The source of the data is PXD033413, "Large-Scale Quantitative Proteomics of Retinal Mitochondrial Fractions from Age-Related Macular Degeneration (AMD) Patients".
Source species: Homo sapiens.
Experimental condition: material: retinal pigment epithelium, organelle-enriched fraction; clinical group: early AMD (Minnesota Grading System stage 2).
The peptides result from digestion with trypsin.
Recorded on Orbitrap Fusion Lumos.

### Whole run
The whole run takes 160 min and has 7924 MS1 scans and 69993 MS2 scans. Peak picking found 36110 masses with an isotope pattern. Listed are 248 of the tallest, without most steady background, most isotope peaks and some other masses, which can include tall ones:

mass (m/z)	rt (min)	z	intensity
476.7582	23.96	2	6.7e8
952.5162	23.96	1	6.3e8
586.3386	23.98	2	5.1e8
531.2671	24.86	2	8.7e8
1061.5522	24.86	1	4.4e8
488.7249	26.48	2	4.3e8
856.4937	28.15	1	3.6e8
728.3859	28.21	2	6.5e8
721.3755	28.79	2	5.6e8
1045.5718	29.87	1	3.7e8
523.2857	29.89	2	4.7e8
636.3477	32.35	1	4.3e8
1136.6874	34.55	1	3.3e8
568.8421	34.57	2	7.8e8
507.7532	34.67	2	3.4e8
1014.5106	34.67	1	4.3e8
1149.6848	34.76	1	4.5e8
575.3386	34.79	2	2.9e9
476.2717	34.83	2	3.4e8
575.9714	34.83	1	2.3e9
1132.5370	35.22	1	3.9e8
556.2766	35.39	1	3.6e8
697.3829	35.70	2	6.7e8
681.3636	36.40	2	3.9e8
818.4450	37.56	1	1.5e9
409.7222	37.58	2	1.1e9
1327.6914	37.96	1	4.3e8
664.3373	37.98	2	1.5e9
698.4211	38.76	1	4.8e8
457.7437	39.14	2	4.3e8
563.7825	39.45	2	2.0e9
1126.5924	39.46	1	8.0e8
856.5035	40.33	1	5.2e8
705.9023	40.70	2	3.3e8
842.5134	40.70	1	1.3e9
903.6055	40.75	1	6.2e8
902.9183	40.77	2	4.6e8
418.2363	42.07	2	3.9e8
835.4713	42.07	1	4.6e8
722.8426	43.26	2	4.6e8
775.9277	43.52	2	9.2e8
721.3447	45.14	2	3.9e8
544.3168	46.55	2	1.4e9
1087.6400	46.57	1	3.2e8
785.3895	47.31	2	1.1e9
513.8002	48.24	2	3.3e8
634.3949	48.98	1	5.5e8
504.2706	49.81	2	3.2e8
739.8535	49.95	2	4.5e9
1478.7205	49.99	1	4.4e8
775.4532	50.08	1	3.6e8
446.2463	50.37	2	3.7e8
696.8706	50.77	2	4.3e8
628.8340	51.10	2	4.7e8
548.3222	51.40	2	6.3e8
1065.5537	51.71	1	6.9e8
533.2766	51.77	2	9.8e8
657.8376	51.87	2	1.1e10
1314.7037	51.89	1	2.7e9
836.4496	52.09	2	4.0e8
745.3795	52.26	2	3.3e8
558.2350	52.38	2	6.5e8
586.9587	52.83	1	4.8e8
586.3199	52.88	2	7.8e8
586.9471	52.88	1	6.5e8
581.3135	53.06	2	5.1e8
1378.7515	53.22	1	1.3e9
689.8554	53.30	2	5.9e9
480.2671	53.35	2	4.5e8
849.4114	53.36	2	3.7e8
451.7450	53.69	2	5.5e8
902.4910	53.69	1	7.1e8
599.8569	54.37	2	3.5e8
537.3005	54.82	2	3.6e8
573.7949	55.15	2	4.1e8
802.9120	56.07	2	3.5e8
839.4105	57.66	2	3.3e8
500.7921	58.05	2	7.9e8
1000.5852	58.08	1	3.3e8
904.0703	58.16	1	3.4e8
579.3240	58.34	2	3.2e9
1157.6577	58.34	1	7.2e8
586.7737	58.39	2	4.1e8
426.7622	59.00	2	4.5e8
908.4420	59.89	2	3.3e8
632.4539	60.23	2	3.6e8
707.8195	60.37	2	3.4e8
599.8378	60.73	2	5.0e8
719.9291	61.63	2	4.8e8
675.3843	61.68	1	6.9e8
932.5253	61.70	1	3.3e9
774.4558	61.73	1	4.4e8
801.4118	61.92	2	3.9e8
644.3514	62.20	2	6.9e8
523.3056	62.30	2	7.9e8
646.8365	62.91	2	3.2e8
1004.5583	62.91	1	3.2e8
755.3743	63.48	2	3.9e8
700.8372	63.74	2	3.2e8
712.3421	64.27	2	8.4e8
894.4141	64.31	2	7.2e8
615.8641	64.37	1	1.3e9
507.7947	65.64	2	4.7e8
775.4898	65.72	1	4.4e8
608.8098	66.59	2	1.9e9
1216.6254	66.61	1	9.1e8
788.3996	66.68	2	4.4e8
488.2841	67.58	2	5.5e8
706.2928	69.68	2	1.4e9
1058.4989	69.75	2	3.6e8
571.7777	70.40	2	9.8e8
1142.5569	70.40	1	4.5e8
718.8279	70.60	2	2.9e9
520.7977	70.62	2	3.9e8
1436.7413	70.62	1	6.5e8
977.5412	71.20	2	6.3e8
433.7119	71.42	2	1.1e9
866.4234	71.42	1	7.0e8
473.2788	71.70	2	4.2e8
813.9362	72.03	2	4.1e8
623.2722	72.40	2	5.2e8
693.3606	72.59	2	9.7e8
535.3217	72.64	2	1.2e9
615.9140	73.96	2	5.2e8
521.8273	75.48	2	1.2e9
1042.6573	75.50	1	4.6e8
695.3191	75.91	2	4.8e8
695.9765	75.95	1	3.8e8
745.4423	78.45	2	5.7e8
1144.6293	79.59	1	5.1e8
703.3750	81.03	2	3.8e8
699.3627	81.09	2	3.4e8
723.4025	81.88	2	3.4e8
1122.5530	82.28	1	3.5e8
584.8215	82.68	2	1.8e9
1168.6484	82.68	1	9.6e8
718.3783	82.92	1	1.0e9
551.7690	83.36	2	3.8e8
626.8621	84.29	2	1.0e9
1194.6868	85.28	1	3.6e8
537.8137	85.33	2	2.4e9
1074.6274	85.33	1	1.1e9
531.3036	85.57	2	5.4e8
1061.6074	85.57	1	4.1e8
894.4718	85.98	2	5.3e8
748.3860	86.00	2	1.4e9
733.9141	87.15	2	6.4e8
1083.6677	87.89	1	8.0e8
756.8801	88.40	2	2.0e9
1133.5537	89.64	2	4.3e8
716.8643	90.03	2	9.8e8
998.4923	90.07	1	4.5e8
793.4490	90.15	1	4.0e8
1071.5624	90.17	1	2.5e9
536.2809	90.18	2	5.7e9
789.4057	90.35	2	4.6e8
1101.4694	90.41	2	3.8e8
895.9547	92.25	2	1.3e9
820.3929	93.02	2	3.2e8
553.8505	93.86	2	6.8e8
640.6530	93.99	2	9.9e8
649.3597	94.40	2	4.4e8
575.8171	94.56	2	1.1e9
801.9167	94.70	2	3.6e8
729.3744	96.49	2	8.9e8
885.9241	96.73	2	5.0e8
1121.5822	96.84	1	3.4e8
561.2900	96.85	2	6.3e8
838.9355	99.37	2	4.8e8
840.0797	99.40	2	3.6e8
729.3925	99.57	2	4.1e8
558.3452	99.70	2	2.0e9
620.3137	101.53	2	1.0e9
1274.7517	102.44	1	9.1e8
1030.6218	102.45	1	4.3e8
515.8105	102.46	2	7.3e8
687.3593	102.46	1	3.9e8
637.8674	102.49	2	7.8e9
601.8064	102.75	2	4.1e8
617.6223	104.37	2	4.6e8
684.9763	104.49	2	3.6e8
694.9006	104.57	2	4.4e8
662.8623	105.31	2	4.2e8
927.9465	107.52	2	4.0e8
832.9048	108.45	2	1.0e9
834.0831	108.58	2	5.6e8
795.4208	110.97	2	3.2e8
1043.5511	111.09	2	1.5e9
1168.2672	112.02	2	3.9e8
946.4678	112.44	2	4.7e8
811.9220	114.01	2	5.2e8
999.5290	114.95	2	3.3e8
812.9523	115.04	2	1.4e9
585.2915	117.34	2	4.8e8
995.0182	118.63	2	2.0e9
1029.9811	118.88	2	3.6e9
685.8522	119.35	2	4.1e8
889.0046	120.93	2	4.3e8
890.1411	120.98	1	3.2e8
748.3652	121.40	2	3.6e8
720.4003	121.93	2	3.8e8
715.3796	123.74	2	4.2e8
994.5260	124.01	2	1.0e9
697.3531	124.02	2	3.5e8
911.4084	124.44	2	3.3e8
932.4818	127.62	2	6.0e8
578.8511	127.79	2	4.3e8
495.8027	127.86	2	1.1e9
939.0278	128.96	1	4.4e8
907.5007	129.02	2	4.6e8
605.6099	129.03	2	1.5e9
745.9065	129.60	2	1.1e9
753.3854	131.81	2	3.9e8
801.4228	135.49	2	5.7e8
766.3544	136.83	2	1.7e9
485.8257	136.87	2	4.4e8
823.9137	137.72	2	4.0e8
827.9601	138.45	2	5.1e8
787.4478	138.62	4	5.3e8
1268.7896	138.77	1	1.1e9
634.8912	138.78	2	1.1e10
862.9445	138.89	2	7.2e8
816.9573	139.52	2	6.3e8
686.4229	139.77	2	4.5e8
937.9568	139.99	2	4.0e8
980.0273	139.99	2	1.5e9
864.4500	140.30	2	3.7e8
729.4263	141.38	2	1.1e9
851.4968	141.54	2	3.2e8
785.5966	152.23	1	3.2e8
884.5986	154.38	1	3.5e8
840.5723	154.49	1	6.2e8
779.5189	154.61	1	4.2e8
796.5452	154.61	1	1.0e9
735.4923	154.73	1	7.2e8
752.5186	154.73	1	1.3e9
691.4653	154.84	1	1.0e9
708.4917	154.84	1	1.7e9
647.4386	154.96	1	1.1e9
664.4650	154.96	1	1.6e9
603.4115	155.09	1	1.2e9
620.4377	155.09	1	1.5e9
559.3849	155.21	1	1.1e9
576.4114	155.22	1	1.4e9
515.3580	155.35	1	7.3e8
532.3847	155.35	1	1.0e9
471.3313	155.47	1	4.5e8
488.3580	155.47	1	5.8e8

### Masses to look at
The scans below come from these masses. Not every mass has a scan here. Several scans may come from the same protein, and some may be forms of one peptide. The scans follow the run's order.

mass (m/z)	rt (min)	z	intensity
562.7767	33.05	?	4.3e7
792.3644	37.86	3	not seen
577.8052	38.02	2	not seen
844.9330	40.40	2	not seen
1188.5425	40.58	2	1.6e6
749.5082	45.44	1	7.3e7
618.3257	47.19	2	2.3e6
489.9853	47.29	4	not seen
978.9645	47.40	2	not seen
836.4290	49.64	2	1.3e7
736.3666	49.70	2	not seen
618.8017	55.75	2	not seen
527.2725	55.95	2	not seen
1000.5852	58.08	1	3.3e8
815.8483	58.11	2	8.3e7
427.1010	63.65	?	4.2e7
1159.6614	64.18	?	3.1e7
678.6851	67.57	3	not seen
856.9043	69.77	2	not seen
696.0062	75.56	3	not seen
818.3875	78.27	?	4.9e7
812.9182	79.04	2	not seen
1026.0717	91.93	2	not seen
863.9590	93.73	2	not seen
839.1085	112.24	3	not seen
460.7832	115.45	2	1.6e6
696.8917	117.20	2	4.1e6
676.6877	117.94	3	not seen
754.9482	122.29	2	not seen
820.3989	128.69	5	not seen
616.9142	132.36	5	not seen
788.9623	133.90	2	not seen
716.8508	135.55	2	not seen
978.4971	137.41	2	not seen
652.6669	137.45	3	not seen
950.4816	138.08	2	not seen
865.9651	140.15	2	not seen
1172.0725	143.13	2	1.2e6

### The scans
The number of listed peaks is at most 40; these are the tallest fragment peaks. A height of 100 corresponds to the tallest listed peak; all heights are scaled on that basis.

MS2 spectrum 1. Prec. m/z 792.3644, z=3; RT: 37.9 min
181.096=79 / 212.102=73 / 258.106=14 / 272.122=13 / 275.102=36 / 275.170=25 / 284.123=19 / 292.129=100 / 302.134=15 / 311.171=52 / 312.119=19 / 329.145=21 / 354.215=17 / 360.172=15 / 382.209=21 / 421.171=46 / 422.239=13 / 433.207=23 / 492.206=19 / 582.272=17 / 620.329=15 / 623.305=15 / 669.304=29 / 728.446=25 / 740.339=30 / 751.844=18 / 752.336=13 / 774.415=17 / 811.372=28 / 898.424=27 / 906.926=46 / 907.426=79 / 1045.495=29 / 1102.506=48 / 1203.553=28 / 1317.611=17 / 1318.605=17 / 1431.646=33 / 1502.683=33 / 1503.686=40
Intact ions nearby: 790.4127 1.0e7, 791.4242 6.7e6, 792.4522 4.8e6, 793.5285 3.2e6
Explained peaks: 212.102 internal PN, 258.106 internal QE, 272.122 internal EAA, 275.102 b2-NH3, 275.170 y3, 292.129 b2, 311.171 internal PNV, 329.145 internal QEA, 382.209 internal APNV, 421.171 b3, 422.239 y4, 492.206 b4, 582.272 y5, 669.304 y6, 740.339 y7, 751.844 y15^2, 811.372 y8, 898.424 y18-NH3^2, 906.926 y18^2, 907.426 y18^2 iso1, 1045.495 y10, 1102.506 y11, 1203.553 y12, 1317.611 y13, 1318.605 y13 iso1, 1431.646 y14, 1502.683 y15, 1503.686 y15 iso1
Ranking:
1) YQEAAPNVANNTGPHAASC[Carbamidomethyl]FGAK (firm)

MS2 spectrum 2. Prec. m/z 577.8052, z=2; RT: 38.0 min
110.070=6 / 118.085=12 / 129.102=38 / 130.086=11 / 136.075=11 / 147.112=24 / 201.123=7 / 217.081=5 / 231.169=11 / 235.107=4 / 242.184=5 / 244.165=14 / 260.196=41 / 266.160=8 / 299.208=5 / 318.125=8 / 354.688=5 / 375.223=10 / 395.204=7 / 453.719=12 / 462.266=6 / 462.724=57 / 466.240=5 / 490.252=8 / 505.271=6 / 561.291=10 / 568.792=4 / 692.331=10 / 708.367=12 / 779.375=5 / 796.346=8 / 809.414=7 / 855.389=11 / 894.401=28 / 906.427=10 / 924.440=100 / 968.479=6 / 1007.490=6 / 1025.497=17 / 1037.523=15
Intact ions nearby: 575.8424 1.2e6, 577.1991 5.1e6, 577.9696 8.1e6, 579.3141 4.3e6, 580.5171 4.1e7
Explained peaks: 110.070 immonium H, 118.085 y1, 217.081 internal TD, 231.169 y2, 266.160 b2, 354.688 b6^2, 395.204 b3, 453.719 b8-H2O^2, 462.724 b8^2, 466.240 b4, 708.367 b6, 809.414 b7, 906.427 b8-H2O, 924.440 b8, 1037.523 b9
Ranking:
1) KHEAIETDIV (firm)

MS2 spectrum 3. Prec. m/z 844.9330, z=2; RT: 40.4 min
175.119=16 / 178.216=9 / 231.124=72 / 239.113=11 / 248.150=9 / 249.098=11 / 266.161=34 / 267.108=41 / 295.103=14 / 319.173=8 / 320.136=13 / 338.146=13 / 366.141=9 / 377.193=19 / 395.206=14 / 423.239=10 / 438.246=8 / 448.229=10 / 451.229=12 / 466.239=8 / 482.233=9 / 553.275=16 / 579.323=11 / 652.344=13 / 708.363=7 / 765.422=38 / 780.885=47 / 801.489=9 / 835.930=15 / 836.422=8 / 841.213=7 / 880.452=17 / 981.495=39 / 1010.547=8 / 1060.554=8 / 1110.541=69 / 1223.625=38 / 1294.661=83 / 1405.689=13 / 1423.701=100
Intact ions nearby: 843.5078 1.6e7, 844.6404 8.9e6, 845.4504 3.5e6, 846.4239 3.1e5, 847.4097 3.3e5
Against scan 2, the neutral mass is about 534.26 Da heavier. Recurring here: that scan's b2, b3, b4 and b6. Moved by the same mass: scan 2's y1 to 652.344 (y6 here), y2 to 765.422 (y7 here).
Explained peaks: 175.119 y1, 239.113 internal HE-CO, 248.150 b2-H2O, 249.098 internal HE-H2O, 266.161 b2, 267.108 internal HE, 319.173 y3, 320.136 internal HEA-H2O, 338.146 internal HEA, 377.193 b3-H2O, 395.206 b3, 438.246 a4, 448.229 b4-H2O, 451.229 internal HEAI, 466.239 b4, 482.233 y4, 553.275 y5, 579.323 b5, 652.344 y6, 708.363 b6, 765.422 y7, 780.885 y14^2, 835.930 p-H2O^2, 836.422 p-NH3^2, 880.452 y8, 981.495 y9, 1110.541 y10, 1223.625 y11, 1294.661 y12, 1405.689 y13-H2O, 1423.701 y13
Ranking:
1) KHEAIETDIVAYSGR (firm)

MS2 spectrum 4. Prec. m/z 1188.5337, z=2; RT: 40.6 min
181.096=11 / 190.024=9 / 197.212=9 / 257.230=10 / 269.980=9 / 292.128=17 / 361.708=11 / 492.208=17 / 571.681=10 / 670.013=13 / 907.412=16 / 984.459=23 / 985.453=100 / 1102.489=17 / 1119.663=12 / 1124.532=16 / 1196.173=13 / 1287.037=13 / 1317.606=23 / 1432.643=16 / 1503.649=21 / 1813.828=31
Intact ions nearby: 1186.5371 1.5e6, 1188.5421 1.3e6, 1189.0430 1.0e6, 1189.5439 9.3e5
Relative to scan 1, this peptide measures about 0.98 Da heavier. The peaks in common include that scan's b2, b4, y11 and y13. Shifted by that mass, divided by the ion's charge: scan 1's y14 to 1432.643, y15 to 1503.649, y18^2 to 907.412.
Explained peaks: 292.128 b2, 492.208 b4, 907.412 y18^2, 1102.489 y11, 1317.606 y13, 1432.643 y14, 1503.649 y15, 1813.828 y18
Ranking:
1) YQEAAPNVAN[Deamidated]NTGPHAASC[Carbamidomethyl]FGAK (good)

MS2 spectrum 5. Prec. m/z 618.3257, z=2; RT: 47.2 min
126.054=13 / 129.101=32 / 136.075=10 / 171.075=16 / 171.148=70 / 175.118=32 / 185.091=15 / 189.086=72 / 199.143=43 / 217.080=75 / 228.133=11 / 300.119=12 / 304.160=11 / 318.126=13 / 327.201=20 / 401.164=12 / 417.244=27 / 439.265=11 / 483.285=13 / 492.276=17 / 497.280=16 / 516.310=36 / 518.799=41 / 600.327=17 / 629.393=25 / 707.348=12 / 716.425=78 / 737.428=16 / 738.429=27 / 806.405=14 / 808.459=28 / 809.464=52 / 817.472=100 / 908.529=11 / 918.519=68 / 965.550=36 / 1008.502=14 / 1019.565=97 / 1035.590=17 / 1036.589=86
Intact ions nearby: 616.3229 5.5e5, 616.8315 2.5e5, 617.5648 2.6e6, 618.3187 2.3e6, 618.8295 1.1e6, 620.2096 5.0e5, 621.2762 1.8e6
Explained peaks: 175.118 y1, 189.086 a2, 217.080 b2, 300.119 b3-H2O, 304.160 y2, 318.126 b3, 401.164 b4-H2O, 417.244 y3, 516.310 y4, 629.393 y5, 716.425 y6, 817.472 y7, 918.519 y8, 1019.565 y9
Ranking:
1) SETTTSLVLER (firm)

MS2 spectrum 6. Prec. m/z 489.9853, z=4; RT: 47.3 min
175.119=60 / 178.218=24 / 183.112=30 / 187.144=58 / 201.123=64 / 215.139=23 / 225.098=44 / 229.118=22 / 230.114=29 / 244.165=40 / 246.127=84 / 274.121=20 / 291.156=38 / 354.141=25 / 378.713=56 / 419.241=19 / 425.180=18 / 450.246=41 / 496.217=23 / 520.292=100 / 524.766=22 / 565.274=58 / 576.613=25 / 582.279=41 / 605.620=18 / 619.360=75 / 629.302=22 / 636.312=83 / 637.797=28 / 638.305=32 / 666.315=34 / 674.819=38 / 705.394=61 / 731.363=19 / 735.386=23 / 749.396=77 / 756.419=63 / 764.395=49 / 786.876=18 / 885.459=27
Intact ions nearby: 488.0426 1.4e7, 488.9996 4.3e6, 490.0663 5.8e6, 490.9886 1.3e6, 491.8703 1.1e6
Explained peaks: 175.119 y1, 183.112 internal VT-H2O, 201.123 internal VT, 225.098 internal SH, 230.114 b3, 354.141 internal SHE, 378.713 y6^2, 419.241 y3, 425.180 internal ASHE, 496.217 b5, 520.292 y4, 524.766 y8^2, 576.613 y14^3, 582.279 y9^2, 605.620 y15^3, 619.360 y5, 629.302 y16^3, 637.797 y10-NH3^2, 666.315 b7, 674.819 y11^2, 731.363 y12^2, 756.419 y6, 786.876 y13-H2O^2, 885.459 y7
Ranking:
1) AASHELGQDYEHVTMLR (firm)

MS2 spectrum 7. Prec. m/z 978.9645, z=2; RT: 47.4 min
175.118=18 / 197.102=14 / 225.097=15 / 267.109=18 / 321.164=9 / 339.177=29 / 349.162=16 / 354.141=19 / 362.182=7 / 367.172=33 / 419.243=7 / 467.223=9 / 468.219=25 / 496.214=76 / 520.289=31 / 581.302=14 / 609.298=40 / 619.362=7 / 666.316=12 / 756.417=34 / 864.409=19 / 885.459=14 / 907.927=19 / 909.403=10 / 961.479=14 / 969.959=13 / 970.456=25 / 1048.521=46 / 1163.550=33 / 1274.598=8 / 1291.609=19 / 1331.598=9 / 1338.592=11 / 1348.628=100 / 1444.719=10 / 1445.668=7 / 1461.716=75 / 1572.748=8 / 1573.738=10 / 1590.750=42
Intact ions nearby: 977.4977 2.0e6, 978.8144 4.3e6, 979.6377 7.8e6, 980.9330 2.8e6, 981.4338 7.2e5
The same neutral mass as scan 6, in a different charge state and at about the same time. Shared peaks include scan 6's b5, b7, y1, y3, y4, y5, y6 and y7.
Explained peaks: 175.118 y1, 197.102 internal SH-CO, 225.097 internal SH, 267.109 internal HE, 339.177 a4, 349.162 b4-H2O, 354.141 internal SHE, 367.172 b4, 419.243 y3, 467.223 internal SHEL, 468.219 a5, 496.214 b5, 520.289 y4, 581.302 a6, 609.298 b6, 619.362 y5, 666.316 b7, 756.417 y6, 864.409 y14^2, 885.459 y7, 907.927 y15^2, 909.403 b9, 969.959 p-H2O^2, 970.456 p-NH3^2, 1048.521 y8, 1163.550 y9, 1291.609 y10, 1331.598 y11-NH3, 1348.628 y11, 1461.716 y12, 1572.748 y13-H2O, 1573.738 y13-NH3, 1590.750 y13
Ranking:
1) AASHELGQDYEHVTMLR (firm)

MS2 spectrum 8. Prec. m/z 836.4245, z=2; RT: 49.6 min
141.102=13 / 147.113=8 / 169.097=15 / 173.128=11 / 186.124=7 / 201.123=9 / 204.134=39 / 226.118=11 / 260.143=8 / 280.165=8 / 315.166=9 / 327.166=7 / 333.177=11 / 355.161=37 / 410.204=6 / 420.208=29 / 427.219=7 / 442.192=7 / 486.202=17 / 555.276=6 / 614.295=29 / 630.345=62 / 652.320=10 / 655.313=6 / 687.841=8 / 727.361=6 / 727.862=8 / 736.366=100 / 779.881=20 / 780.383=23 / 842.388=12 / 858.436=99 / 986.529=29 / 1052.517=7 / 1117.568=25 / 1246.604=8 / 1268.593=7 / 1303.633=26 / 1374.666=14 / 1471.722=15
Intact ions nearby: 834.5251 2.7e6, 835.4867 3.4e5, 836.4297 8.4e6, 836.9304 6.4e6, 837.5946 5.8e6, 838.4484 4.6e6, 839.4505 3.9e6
Explained peaks: 141.102 internal PA-CO, 147.113 y1, 169.097 internal PA, 173.128 a2, 186.124 y2-H2O, 201.123 b2, 204.134 y2, 226.118 internal PAG, 260.143 internal MK, 280.165 b3-H2O, 315.166 y3-H2O, 333.177 y3, 355.161 internal PAGE, 420.208 y4, 427.219 internal PLSE, 486.202 internal PAGEM, 555.276 b6, 614.295 internal PAGEMK, 630.345 y6, 652.320 y12^2, 655.313 internal PMPLSE, 687.841 y13^2, 727.361 y14-H2O^2, 727.862 y14-H2O^2 iso1, 736.366 y14^2, 779.881 y15^2, 780.383 y15^2 iso1, 858.436 y8, 986.529 y9, 1117.568 y10, 1246.604 y11, 1303.633 y12, 1374.666 y13, 1471.722 y14
Ranking:
1) LSPAGEMKPMPLSEGK (firm)

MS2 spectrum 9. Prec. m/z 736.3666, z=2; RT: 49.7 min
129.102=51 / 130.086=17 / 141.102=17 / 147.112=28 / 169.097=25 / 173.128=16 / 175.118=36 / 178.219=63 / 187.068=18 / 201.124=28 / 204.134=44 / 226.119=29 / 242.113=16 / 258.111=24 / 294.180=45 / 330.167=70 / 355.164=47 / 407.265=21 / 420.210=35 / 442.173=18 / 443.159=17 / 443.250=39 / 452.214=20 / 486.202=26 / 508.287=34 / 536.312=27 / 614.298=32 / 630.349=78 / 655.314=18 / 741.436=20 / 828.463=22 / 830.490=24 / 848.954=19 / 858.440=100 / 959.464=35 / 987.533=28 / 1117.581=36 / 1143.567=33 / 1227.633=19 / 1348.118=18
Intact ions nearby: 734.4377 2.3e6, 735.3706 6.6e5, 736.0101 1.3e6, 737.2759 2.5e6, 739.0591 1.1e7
Relative to scan 8, the neutral mass is about 200.12 Da lighter. Shared peaks include that scan's y1, y2, y4, y6, y8 and y10. Shifted by that mass: that scan's b6 to 355.164 (b4 here).
Explained peaks: 129.102 y1-H2O, 130.086 y1-NH3, 141.102 a2, 147.112 y1, 169.097 b2, 204.134 y2, 226.119 b3, 258.111 internal AGE, 330.167 internal LSE, 355.164 b4, 420.210 y4, 486.202 b5, 614.298 b6, 630.349 y6, 655.314 internal PMPLSE, 858.440 y8, 1117.581 y10
Ranking:
1) PAGEMKPMPLSEGK (firm)

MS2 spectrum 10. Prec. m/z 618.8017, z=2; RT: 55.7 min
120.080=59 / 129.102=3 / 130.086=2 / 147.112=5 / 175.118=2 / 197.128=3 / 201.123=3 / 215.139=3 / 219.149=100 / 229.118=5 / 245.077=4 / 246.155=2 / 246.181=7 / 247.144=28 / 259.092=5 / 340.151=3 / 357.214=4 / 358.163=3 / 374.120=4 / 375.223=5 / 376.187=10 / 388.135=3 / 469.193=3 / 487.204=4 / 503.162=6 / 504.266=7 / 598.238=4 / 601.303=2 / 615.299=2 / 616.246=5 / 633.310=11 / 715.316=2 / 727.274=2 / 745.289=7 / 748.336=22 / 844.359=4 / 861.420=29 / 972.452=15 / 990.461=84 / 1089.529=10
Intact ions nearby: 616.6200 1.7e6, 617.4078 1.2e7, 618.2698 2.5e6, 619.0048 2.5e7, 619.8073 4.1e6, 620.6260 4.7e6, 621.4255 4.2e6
Explained peaks: 120.080 immonium F, 129.102 y1-H2O, 130.086 y1-NH3, 147.112 y1, 201.123 internal VE-CO, 219.149 a2, 229.118 internal VE, 245.077 internal DE, 246.181 y2, 247.144 b2, 259.092 internal EE, 340.151 internal ELD-H2O, 357.214 y3-H2O, 358.163 internal ELD, 374.120 internal DEE, 375.223 y3, 376.187 b3, 388.135 internal EEE, 487.204 internal ELDE, 503.162 internal DEEE, 504.266 y4, 615.299 y5-H2O, 633.310 y5, 748.336 y6, 861.420 y7, 972.452 y8-H2O, 990.461 y8, 1089.529 y9
Ranking:
1) FVELDEEEVK (firm)

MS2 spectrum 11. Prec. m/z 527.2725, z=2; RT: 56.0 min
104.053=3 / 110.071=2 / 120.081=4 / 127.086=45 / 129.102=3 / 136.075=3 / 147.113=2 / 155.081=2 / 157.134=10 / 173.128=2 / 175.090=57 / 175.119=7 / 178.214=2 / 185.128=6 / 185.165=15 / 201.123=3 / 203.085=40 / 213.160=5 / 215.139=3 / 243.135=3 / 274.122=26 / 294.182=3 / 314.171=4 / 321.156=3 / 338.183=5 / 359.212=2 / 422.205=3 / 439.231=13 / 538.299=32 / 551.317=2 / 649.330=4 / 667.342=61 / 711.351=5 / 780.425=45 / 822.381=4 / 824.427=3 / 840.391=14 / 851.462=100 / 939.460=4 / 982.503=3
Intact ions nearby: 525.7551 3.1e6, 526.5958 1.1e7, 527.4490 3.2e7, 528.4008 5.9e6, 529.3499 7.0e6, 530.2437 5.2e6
Explained peaks: 120.081 immonium F, 129.102 y1-H2O, 147.113 y1, 185.165 a2, 213.160 b2, 294.182 y2, 551.317 y5, 711.351 y6, 822.381 y7-H2O, 840.391 y7, 939.460 y8
Ranking:
1) LVEC[Carbamidomethyl]GSLFK via the M+1 peak (good)
2) TREEMIFK (speculative)

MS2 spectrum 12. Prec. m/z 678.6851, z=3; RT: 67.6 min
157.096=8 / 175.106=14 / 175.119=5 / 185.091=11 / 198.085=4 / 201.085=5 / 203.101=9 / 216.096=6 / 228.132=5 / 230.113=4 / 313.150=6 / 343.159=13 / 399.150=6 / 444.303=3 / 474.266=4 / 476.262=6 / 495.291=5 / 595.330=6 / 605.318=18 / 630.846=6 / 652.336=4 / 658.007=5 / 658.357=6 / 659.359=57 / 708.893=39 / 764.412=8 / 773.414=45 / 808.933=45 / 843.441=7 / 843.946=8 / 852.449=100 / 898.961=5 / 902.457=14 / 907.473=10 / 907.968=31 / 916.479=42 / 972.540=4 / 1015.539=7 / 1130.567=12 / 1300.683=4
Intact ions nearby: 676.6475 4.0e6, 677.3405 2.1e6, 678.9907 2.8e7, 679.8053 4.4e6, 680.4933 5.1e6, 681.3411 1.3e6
Explained peaks: 157.096 internal VG, 175.106 a2, 175.119 y1, 185.091 b2-H2O, 198.085 internal QS-H2O, 201.085 internal AE, 203.101 b2, 216.096 internal QS, 228.132 internal VGA, 230.113 internal TQ, 313.150 b3-H2O, 444.303 y3, 495.291 y8^2, 595.330 y10^2, 630.846 y11^2, 659.359 y12^2, 708.893 y13^2, 764.412 y14-H2O^2, 773.414 y14^2, 808.933 y15^2, 843.441 y16-H2O^2, 843.946 y16-H2O^2 iso1, 852.449 y16^2, 907.473 y17-H2O^2, 907.968 y17-NH3^2, 916.479 y17^2, 972.540 y8-NH3, 1300.683 y12-NH3
Ranking:
1) TTQSAEVGAAETTLTELRR (firm)

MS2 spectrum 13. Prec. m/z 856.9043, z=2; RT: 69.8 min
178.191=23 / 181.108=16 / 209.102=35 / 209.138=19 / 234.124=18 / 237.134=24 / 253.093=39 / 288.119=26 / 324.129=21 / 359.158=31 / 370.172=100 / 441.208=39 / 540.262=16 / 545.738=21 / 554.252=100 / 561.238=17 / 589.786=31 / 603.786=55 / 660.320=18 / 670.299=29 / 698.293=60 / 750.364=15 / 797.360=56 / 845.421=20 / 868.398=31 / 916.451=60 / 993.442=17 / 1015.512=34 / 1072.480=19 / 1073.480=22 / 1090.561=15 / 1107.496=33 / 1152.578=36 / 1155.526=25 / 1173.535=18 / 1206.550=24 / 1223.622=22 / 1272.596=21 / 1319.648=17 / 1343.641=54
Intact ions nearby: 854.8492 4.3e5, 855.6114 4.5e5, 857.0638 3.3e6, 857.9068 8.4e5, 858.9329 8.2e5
Explained peaks: 181.108 internal AH-CO, 209.102 internal AH, 209.138 internal HV-CO, 237.134 internal HV, 253.093 internal HD, 288.119 b3, 324.129 internal AHD, 359.158 b4, 370.172 y3, 441.208 y4, 561.238 b6, 670.299 a7, 698.293 b7, 797.360 b8, 845.421 y8, 868.398 b9, 916.451 y9, 1015.512 y10, 1072.480 b11, 1073.480 b11 iso1, 1152.578 y11, 1155.526 b12-H2O, 1173.535 b12, 1223.622 y12, 1272.596 b13, 1343.641 b14
Ranking:
1) ATDAMAHVAGFTVAHDV (firm)

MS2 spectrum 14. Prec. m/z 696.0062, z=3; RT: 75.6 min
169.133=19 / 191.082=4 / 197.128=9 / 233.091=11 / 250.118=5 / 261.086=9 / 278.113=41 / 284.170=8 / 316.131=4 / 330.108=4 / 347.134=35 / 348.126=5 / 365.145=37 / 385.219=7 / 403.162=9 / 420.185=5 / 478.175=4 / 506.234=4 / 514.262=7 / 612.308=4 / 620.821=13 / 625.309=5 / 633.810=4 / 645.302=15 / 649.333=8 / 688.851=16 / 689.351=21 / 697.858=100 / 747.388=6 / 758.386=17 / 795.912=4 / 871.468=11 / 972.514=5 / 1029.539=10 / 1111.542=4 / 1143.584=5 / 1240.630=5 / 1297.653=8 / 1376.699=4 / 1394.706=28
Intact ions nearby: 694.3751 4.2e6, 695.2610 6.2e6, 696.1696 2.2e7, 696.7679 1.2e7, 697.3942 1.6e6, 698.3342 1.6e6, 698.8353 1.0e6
Explained peaks: 169.133 internal PV-CO, 197.128 internal PV, 250.118 a2, 261.086 b2-NH3, 278.113 b2, 284.170 y2, 316.131 internal SMP, 347.134 b3-H2O, 365.145 b3, 385.219 y3, 478.175 b4-H2O, 514.262 y4, 612.308 y11-NH3^2, 620.821 y11^2, 645.302 y5, 649.333 y12^2, 688.851 y13-H2O^2, 689.351 y13-NH3^2, 697.858 y13^2, 747.388 y14^2, 758.386 y6, 795.912 y15^2, 871.468 y7, 972.514 y8, 1029.539 y9, 1143.584 y10, 1240.630 y11, 1297.653 y12, 1376.699 y13-H2O, 1394.706 y13
Ranking:
1) YNSMPVPGPNGTILMETHK (firm)

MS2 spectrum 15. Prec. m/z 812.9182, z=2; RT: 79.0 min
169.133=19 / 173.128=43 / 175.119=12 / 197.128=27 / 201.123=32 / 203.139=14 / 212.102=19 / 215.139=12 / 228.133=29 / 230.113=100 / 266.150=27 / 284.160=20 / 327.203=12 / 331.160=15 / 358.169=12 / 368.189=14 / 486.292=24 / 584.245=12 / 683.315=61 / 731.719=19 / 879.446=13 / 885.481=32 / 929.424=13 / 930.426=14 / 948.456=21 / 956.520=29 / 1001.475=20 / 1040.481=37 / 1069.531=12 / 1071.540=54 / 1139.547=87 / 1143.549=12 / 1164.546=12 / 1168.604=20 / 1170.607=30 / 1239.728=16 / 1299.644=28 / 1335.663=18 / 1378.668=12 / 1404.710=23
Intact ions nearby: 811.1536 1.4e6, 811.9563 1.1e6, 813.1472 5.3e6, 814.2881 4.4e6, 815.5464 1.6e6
Explained peaks: 203.139 y2, 212.102 b3-H2O, 228.133 internal AGV, 230.113 b3, 266.150 internal PVS-H2O, 284.160 internal PVS, 358.169 b5, 486.292 y5, 584.245 internal PYHGE, 683.315 internal PYHGEV, 1040.481 b11, 1071.540 y10, 1139.547 b12, 1168.604 y11, 1335.663 b14, 1404.710 b15-H2O
Ranking:
1) AASAGVPYHGEVPVSLA (firm)

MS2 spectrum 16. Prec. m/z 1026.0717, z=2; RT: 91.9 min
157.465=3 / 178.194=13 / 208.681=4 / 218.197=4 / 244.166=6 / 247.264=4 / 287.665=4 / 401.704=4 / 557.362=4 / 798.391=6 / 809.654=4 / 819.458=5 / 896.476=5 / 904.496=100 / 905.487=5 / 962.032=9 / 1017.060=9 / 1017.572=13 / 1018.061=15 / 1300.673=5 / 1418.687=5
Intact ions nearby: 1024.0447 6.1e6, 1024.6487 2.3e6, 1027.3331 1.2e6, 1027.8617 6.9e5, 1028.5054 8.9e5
Explained peaks: 896.476 b16^2, 904.496 y8, 1017.060 p-H2O^2, 1017.572 y9
Ranking:
1) TPVPWRLPSLASDSQRLK (tentative)

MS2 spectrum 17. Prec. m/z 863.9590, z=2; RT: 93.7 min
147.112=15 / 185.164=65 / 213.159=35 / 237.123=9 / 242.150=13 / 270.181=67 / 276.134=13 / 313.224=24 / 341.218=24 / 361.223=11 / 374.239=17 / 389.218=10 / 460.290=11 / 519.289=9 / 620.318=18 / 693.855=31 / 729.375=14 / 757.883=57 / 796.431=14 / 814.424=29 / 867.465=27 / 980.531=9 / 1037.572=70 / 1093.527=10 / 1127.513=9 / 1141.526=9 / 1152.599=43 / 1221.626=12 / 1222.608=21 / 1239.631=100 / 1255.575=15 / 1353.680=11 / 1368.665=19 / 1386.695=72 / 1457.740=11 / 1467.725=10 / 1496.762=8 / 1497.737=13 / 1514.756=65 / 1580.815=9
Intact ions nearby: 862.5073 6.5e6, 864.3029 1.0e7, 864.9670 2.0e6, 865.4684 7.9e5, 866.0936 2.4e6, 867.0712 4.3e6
Explained peaks: nothing assigned
Ranking: no reliable match

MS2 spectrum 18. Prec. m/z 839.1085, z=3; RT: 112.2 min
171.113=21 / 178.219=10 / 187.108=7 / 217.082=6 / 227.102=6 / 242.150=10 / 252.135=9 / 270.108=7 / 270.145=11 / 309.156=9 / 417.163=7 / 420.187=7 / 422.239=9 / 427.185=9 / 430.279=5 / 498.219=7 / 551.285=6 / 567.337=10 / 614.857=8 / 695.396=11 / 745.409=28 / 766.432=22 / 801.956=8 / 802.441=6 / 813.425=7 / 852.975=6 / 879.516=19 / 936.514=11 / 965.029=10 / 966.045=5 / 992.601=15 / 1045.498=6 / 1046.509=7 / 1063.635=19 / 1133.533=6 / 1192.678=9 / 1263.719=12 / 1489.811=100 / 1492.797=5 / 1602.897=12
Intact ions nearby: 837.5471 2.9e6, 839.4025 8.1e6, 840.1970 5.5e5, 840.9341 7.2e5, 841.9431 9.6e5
Explained peaks: 171.113 b2, 217.082 internal SE, 227.102 internal PE, 242.150 b3, 252.135 internal PAT-H2O, 270.145 internal PAT, 417.163 internal ASEE, 427.185 internal PEAE, 430.279 y4, 498.219 internal PEAEA, 567.337 y5, 695.396 y6, 745.409 y14^2, 766.432 y7, 801.956 y15^2, 879.516 y8, 936.514 y18^2, 965.029 y19^2, 992.601 y9, 1063.635 y10, 1192.678 y11, 1263.719 y12, 1489.811 y14, 1602.897 y15
Ranking:
1) AVASEEGPATLPEAEALLAQHAALR (firm)

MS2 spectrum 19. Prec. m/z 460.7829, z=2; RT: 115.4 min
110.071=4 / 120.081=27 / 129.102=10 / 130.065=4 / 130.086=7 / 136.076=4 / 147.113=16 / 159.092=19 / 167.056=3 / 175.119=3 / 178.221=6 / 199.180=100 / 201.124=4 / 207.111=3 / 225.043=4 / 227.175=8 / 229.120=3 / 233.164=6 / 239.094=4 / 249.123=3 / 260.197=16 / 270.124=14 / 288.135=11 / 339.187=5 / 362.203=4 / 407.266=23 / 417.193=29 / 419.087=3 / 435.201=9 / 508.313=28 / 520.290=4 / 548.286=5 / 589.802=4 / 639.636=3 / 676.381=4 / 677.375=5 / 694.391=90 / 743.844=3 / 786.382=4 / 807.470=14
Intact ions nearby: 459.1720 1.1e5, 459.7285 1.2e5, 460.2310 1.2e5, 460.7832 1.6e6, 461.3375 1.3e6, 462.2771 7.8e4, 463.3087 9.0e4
Explained peaks: 120.081 immonium F, 129.102 y1-H2O, 130.086 y1-NH3, 147.113 y1, 159.092 immonium W, 199.180 a2, 227.175 b2, 249.123 internal TF, 260.197 y2, 270.124 internal WT-H2O, 288.135 internal WT, 339.187 y5-NH3^2, 407.266 y3, 417.193 internal WTF-H2O, 435.201 internal WTF, 508.313 y4, 548.286 internal IWTF, 676.381 y5-H2O, 694.391 y5, 807.470 y6
Ranking:
1) LIWTFLK (good)
2) LLWTFIK (speculative)

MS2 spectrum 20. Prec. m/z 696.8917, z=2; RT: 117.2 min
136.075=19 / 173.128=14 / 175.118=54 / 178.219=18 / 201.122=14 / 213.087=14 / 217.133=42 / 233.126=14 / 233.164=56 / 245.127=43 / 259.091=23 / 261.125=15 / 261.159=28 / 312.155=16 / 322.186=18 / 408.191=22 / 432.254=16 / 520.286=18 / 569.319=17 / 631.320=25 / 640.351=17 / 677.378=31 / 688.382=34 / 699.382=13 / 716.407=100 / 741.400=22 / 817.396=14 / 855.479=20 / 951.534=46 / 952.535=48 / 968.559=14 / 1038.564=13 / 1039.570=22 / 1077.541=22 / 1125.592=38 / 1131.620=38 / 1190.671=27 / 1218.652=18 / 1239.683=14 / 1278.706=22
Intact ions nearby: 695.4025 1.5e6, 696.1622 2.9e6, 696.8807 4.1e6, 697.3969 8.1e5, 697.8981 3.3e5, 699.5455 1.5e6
Explained peaks: 136.075 immonium Y, 175.118 y1, 217.133 a2, 233.164 internal FL-CO, 245.127 b2, 261.159 internal FL, 408.191 b3, 677.378 b5, 688.382 p-NH3^2, 699.382 y6-NH3, 716.407 y6, 855.479 y7-NH3, 968.559 y8-NH3, 1131.620 y9-NH3, 1190.671 a10, 1218.652 b10, 1278.706 y10-NH3
Ranking:
1) PFYLRPPSFLR (fair)

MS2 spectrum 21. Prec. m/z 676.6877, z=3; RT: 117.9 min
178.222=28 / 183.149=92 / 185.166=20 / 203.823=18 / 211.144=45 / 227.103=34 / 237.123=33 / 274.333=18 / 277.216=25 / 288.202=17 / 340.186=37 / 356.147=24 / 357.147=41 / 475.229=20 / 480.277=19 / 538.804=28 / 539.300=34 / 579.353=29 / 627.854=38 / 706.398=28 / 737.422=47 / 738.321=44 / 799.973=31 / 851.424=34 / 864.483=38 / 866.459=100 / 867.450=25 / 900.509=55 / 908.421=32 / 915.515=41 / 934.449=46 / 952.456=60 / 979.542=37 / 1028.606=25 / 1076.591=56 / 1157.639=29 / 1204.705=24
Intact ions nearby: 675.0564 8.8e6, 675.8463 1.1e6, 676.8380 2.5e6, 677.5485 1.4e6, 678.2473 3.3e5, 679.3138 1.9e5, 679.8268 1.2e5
Explained peaks: 340.186 internal PIE, 480.277 y4, 538.804 y10^2, 579.353 y5, 737.422 y7, 738.321 b6, 851.424 b7, 866.459 y8, 934.449 b8-H2O, 952.456 b8, 979.542 y9, 1076.591 y10
Ranking:
1) KTYTDELTPIESAVSVFK (good)

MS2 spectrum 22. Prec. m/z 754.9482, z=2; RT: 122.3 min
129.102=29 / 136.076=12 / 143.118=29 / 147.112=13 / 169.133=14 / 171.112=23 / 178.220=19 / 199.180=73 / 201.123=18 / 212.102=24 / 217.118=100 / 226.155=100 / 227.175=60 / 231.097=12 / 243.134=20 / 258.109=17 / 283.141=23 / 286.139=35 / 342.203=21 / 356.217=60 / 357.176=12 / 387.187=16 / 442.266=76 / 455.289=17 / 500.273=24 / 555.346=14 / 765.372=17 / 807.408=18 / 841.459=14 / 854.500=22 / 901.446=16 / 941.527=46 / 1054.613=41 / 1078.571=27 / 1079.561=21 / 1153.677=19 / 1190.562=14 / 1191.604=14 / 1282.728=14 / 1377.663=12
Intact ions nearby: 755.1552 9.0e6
Explained peaks: 199.180 a2, 201.123 internal LS, 217.118 y2, 226.155 internal PK, 227.175 b2, 243.134 internal LE, 342.203 internal LEV, 356.217 b3, 387.187 internal LSGE, 442.266 y4, 455.289 b4, 555.346 y5, 841.459 b8, 854.500 y8, 941.527 y9, 1054.613 y10, 1153.677 y11, 1282.728 y12
Ranking:
1) LLEVLSGEILPKPT (firm)

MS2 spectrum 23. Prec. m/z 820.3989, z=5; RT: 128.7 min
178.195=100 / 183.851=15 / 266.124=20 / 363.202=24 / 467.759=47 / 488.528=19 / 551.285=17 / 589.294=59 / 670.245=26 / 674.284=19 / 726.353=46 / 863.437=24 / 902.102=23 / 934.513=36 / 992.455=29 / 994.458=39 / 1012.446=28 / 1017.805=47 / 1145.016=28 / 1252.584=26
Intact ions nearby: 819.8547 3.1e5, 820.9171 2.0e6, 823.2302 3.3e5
Explained peaks: 266.124 internal HQ, 363.202 y3, 467.759 b8^2, 589.294 y5, 726.353 y6, 934.513 b8, 992.455 y8, 1012.446 y18^2, 1017.805 y27^3, 1145.016 y20^2
Ranking:
1) KHQVLEQALADYAQTIHQLAASSQDMIDHEHPESTR (tentative)

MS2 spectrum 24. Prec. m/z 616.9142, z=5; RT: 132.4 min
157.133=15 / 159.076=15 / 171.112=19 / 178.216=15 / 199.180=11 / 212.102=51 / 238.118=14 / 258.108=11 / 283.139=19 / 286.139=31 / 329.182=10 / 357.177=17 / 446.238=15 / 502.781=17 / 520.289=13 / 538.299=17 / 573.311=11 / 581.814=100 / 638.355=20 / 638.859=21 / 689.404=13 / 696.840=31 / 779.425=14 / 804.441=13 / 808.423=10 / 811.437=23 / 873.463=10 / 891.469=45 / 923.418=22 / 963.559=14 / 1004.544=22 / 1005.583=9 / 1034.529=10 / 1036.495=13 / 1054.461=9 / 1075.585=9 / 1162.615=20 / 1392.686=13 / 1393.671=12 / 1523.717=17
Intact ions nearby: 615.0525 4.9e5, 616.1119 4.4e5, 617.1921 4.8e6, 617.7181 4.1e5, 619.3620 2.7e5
Explained peaks: nothing assigned
Ranking: no peptide assigned

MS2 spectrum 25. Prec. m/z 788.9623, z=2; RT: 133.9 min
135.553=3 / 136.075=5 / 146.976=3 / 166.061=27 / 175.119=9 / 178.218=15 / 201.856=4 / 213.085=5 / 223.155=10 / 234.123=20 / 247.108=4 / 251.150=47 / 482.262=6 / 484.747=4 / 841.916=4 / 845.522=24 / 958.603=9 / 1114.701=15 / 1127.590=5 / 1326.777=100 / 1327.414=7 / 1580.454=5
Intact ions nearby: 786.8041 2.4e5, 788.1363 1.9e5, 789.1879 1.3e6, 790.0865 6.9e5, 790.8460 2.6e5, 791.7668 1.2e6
Explained peaks: 175.119 y1, 213.085 internal PD, 223.155 a2, 251.150 b2, 482.262 internal PDGVI, 845.522 y7, 958.603 y8, 1114.701 y10, 1326.777 y12
Ranking:
1) IHPDGVIPVLTFLR (good)

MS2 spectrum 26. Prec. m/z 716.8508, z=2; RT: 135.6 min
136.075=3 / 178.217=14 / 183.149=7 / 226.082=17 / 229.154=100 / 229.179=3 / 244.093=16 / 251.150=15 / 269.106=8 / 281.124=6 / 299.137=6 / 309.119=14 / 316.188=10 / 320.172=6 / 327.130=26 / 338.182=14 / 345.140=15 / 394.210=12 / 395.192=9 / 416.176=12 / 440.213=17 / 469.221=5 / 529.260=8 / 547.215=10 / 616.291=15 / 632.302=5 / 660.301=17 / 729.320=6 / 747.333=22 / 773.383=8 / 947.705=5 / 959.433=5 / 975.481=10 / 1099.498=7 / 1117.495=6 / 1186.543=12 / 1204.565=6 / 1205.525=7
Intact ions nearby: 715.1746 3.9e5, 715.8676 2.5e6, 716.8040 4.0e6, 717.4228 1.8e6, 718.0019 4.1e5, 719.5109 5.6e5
Explained peaks: 226.082 b2-H2O, 229.154 y2, 244.093 b2, 251.150 internal HL, 269.106 internal MH, 316.188 y3, 320.172 internal HLS-H2O, 327.130 b3-H2O, 338.182 internal HLS, 345.140 b3, 416.176 internal FMH, 440.213 b4-H2O, 469.221 internal MHLS, 529.260 internal FMHL, 547.215 internal MFMH, 975.481 y8, 1099.498 b9-H2O, 1186.543 b10-H2O, 1204.565 b10
Ranking:
1) ENTLMFMHLSPI (good)

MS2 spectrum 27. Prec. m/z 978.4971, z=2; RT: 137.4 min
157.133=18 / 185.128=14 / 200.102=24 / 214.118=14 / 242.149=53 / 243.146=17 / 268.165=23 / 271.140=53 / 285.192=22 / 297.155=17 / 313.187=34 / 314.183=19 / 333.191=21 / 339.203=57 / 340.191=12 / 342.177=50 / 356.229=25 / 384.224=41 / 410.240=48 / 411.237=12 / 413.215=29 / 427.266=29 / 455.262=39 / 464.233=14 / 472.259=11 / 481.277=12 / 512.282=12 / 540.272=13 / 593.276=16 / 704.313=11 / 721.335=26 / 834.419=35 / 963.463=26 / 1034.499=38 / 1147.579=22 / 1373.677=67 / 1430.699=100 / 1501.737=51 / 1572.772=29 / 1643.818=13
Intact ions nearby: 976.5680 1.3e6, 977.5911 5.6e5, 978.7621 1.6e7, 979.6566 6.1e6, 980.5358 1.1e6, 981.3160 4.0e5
Explained peaks: 157.133 a2, 185.128 b2, 200.102 internal GAA, 214.118 internal AAA, 242.149 b3, 271.140 internal GAAA, 285.192 a4, 297.155 internal AAGP, 313.187 b4, 333.191 y2, 356.229 a5, 384.224 b5, 427.266 a6, 455.262 b6, 464.233 y3, 593.276 y4, 704.313 y5-NH3, 721.335 y5, 834.419 y6, 963.463 y7, 1034.499 y8, 1147.579 y9, 1373.677 y11, 1430.699 y12, 1501.737 y13, 1572.772 y14, 1643.818 y15
Ranking:
1) ALGAAAAGPELAELQEMWK (firm)

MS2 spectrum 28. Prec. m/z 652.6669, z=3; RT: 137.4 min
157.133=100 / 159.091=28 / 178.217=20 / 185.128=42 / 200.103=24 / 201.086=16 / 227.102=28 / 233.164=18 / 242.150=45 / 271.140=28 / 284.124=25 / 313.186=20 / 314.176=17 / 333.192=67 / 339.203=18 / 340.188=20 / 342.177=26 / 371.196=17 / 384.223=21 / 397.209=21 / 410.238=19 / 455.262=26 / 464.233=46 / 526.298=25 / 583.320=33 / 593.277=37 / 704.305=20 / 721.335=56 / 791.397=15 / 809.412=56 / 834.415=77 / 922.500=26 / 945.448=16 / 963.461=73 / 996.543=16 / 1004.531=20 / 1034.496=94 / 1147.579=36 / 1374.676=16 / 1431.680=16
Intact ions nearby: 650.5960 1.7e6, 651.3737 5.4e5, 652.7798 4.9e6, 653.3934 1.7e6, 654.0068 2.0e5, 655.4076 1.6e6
Same neutral mass as scan 27, in a different charge state and at about the same time. Recurring here: that scan's y2, y3, y4, y5, y6, y7, y8 and y9.
Explained peaks: 157.133 a2, 159.091 immonium W, 185.128 b2, 200.103 internal GAA, 201.086 internal AE, 227.102 internal PE, 242.150 b3, 271.140 internal GAAA, 284.124 internal GPE, 313.186 b4, 333.192 y2, 340.188 internal PEL, 384.223 b5, 397.209 internal GPEL, 455.262 b6, 464.233 y3, 526.298 b7, 583.320 b8, 593.277 y4, 704.305 y5-NH3, 721.335 y5, 791.397 b10-H2O, 809.412 b10, 834.415 y6, 922.500 b11, 945.448 y7-H2O, 963.461 y7, 1034.496 y8, 1147.579 y9
Ranking:
1) ALGAAAAGPELAELQEMWK (firm)

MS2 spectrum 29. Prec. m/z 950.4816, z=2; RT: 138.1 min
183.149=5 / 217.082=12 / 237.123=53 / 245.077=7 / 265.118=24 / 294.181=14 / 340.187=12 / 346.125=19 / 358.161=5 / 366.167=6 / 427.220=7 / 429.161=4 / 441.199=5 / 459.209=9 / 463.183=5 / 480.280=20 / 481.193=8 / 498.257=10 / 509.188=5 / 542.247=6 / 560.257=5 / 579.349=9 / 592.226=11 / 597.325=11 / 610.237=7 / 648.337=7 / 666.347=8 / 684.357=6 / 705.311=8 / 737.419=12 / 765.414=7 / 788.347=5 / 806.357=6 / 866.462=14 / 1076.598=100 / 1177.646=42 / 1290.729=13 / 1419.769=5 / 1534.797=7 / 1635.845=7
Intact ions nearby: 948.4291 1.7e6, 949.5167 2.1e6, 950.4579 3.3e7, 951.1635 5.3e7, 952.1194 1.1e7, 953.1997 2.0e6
Against scan 21, the neutral mass is about 128.09 Da lighter. Shared peaks include scan 21's y4, y5, y7, y8 and y10. Shifted by that mass: that scan's b6 to 610.237 (b5 here).
Explained peaks: 217.082 internal TD, 237.123 a2, 245.077 internal DE, 265.118 b2, 294.181 y2, 340.187 internal PIE, 346.125 internal TDE, 358.161 internal DEL, 366.167 b3, 427.220 internal PIES, 459.209 internal TDEL, 463.183 b4-H2O, 480.280 y4, 481.193 b4, 498.257 internal PIESA, 509.188 internal YTDE, 579.349 y5, 592.226 b5-H2O, 597.325 internal PIESAV, 610.237 b5, 705.311 b6-H2O, 737.419 y7, 806.357 b7-H2O, 866.462 y8, 1076.598 y10, 1177.646 y11, 1290.729 y12, 1419.769 y13, 1534.797 y14, 1635.845 y15
Ranking:
1) TYTDELTPIESAVSVFK (firm)

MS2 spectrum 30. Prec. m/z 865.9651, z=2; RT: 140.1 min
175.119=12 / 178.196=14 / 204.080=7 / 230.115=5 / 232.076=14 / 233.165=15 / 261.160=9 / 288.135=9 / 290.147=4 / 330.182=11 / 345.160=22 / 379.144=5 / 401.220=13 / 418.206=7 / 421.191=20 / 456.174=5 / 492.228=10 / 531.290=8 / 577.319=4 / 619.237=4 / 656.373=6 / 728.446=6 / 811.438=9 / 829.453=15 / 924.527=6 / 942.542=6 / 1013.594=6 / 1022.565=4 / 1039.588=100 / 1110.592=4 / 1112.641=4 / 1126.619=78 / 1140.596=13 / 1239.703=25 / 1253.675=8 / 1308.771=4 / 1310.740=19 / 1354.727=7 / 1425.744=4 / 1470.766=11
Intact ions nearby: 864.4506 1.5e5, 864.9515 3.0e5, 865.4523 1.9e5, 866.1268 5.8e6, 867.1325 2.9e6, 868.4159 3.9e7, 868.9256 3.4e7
Explained peaks: 175.119 y1, 204.080 internal C[Carbamidomethyl]A-CO, 232.076 internal C[Carbamidomethyl]A, 233.165 a2, 261.160 b2, 290.147 y2, 345.160 internal LC[Carbamidomethyl]A, 418.206 y3, 421.191 b3, 492.228 b4, 531.290 y4, 811.438 y7-H2O, 829.453 y7, 924.527 y8-H2O, 942.542 y8, 1022.565 y9-NH3, 1039.588 y9, 1126.619 y10, 1239.703 y11, 1310.740 y12, 1470.766 y13
Ranking:
1) FLC[Carbamidomethyl]ALSPLGQLLQDR (firm)

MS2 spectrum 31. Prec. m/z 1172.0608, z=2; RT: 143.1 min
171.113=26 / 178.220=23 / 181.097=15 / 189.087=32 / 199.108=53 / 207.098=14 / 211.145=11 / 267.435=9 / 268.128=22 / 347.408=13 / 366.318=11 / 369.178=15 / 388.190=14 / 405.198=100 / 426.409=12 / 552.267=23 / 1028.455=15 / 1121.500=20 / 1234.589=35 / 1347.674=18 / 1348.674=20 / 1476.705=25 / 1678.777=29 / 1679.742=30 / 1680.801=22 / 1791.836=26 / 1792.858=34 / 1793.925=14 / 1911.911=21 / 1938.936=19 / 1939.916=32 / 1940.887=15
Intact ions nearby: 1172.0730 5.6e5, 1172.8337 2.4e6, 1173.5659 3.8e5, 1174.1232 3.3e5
Explained peaks: 171.113 internal PT-CO, 181.097 internal PT-H2O, 189.087 y2-H2O, 199.108 internal PT, 207.098 y2, 405.198 y4, 552.267 y5, 1121.500 b9, 1234.589 b10, 1347.674 b11, 1348.674 b11 iso1, 1476.705 b12, 1678.777 b14, 1938.936 b16
Ranking:
1) LFDQFFGEHLLESDLFPTST (good)

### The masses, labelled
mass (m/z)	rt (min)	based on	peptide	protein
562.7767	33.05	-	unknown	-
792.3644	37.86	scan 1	YQEAAPNVANNTGPHAASC[Carbamidomethyl]FGAK	CTNND1
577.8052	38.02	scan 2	KHEAIETDIV	SPTBN2
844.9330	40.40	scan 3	KHEAIETDIVAYSGR	SPTBN2
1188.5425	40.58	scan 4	YQEAAPNVAN[Deamidated]NTGPHAASC[Carbamidomethyl]FGAK	CTNND1
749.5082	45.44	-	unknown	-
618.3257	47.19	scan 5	SETTTSLVLER	SSBP1
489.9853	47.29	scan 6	AASHELGQDYEHVTMLR	SPTBN2
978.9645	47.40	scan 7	AASHELGQDYEHVTMLR	SPTBN2
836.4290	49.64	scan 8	LSPAGEMKPMPLSEGK	BCL2L13
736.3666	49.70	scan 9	PAGEMKPMPLSEGK	BCL2L13
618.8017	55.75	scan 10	FVELDEEEVK	BCL2L13
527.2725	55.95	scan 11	LVEC[Carbamidomethyl]GSLFK via the M+1 peak	PLXNB2
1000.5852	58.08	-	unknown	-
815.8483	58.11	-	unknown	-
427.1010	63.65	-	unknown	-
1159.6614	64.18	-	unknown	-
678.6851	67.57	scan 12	TTQSAEVGAAETTLTELRR	KRT18 (or a close relative)
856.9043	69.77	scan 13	ATDAMAHVAGFTVAHDV	FAHD2A (or a close relative)
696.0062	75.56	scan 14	YNSMPVPGPNGTILMETHK	SLC31A1
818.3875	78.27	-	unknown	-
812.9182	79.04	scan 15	AASAGVPYHGEVPVSLA	SPTBN2
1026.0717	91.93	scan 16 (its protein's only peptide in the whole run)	TPVPWRLPSLASDSQRLK (uncertain)	FAM149A, if the peptide is right (rests on one peptide)
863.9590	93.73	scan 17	unknown	-
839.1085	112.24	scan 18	AVASEEGPATLPEAEALLAQHAALR	SPTBN2
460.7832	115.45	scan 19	LIWTFLK	EPHX4 (or a close relative)
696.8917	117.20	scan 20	PFYLRPPSFLR (uncertain)	CRYAB, if the peptide is right
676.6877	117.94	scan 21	KTYTDELTPIESAVSVFK	NDUFS3
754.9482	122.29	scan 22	LLEVLSGEILPKPT	SPTBN2
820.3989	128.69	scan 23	KHQVLEQALADYAQTIHQLAASSQDMIDHEHPESTR (uncertain)	SPTBN2, if the peptide is right
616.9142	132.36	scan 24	unknown	-
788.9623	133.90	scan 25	IHPDGVIPVLTFLR	NDUFS3
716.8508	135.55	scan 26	ENTLMFMHLSPI	MT-ND4
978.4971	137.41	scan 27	ALGAAAAGPELAELQEMWK	SPTBN2
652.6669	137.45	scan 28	ALGAAAAGPELAELQEMWK	SPTBN2
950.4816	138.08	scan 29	TYTDELTPIESAVSVFK	NDUFS3
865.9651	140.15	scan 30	FLC[Carbamidomethyl]ALSPLGQLLQDR	SLC16A3
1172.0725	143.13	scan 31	LFDQFFGEHLLESDLFPTST	CRYAB

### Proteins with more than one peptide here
- Scans 2, 3, 6, 7, 15, 18, 22, 27 and 28: 7 peptides of Spectrin beta chain, non-erythrocytic 2 (SPTBN2, O15020). These scans cover residues 94-107, 466-480, 1087-1111, 1553-1571, 1717-1733 and 2263-2279 of its 2390 residues. Scan 23 may belong here too.
- Scans 8, 9 and 10: 3 peptides of Bcl-2-like protein 13 (BCL2L13, Q9BXK5). These scans cover residues 377-386 and 443-458 of its 485 residues.
- Scans 21, 25 and 29: 3 peptides of NADH dehydrogenase [ubiquinone] iron-sulfur protein 3, mitochondrial (NDUFS3, O75489). These scans cover residues 88-101 and 144-161 of its 264 residues.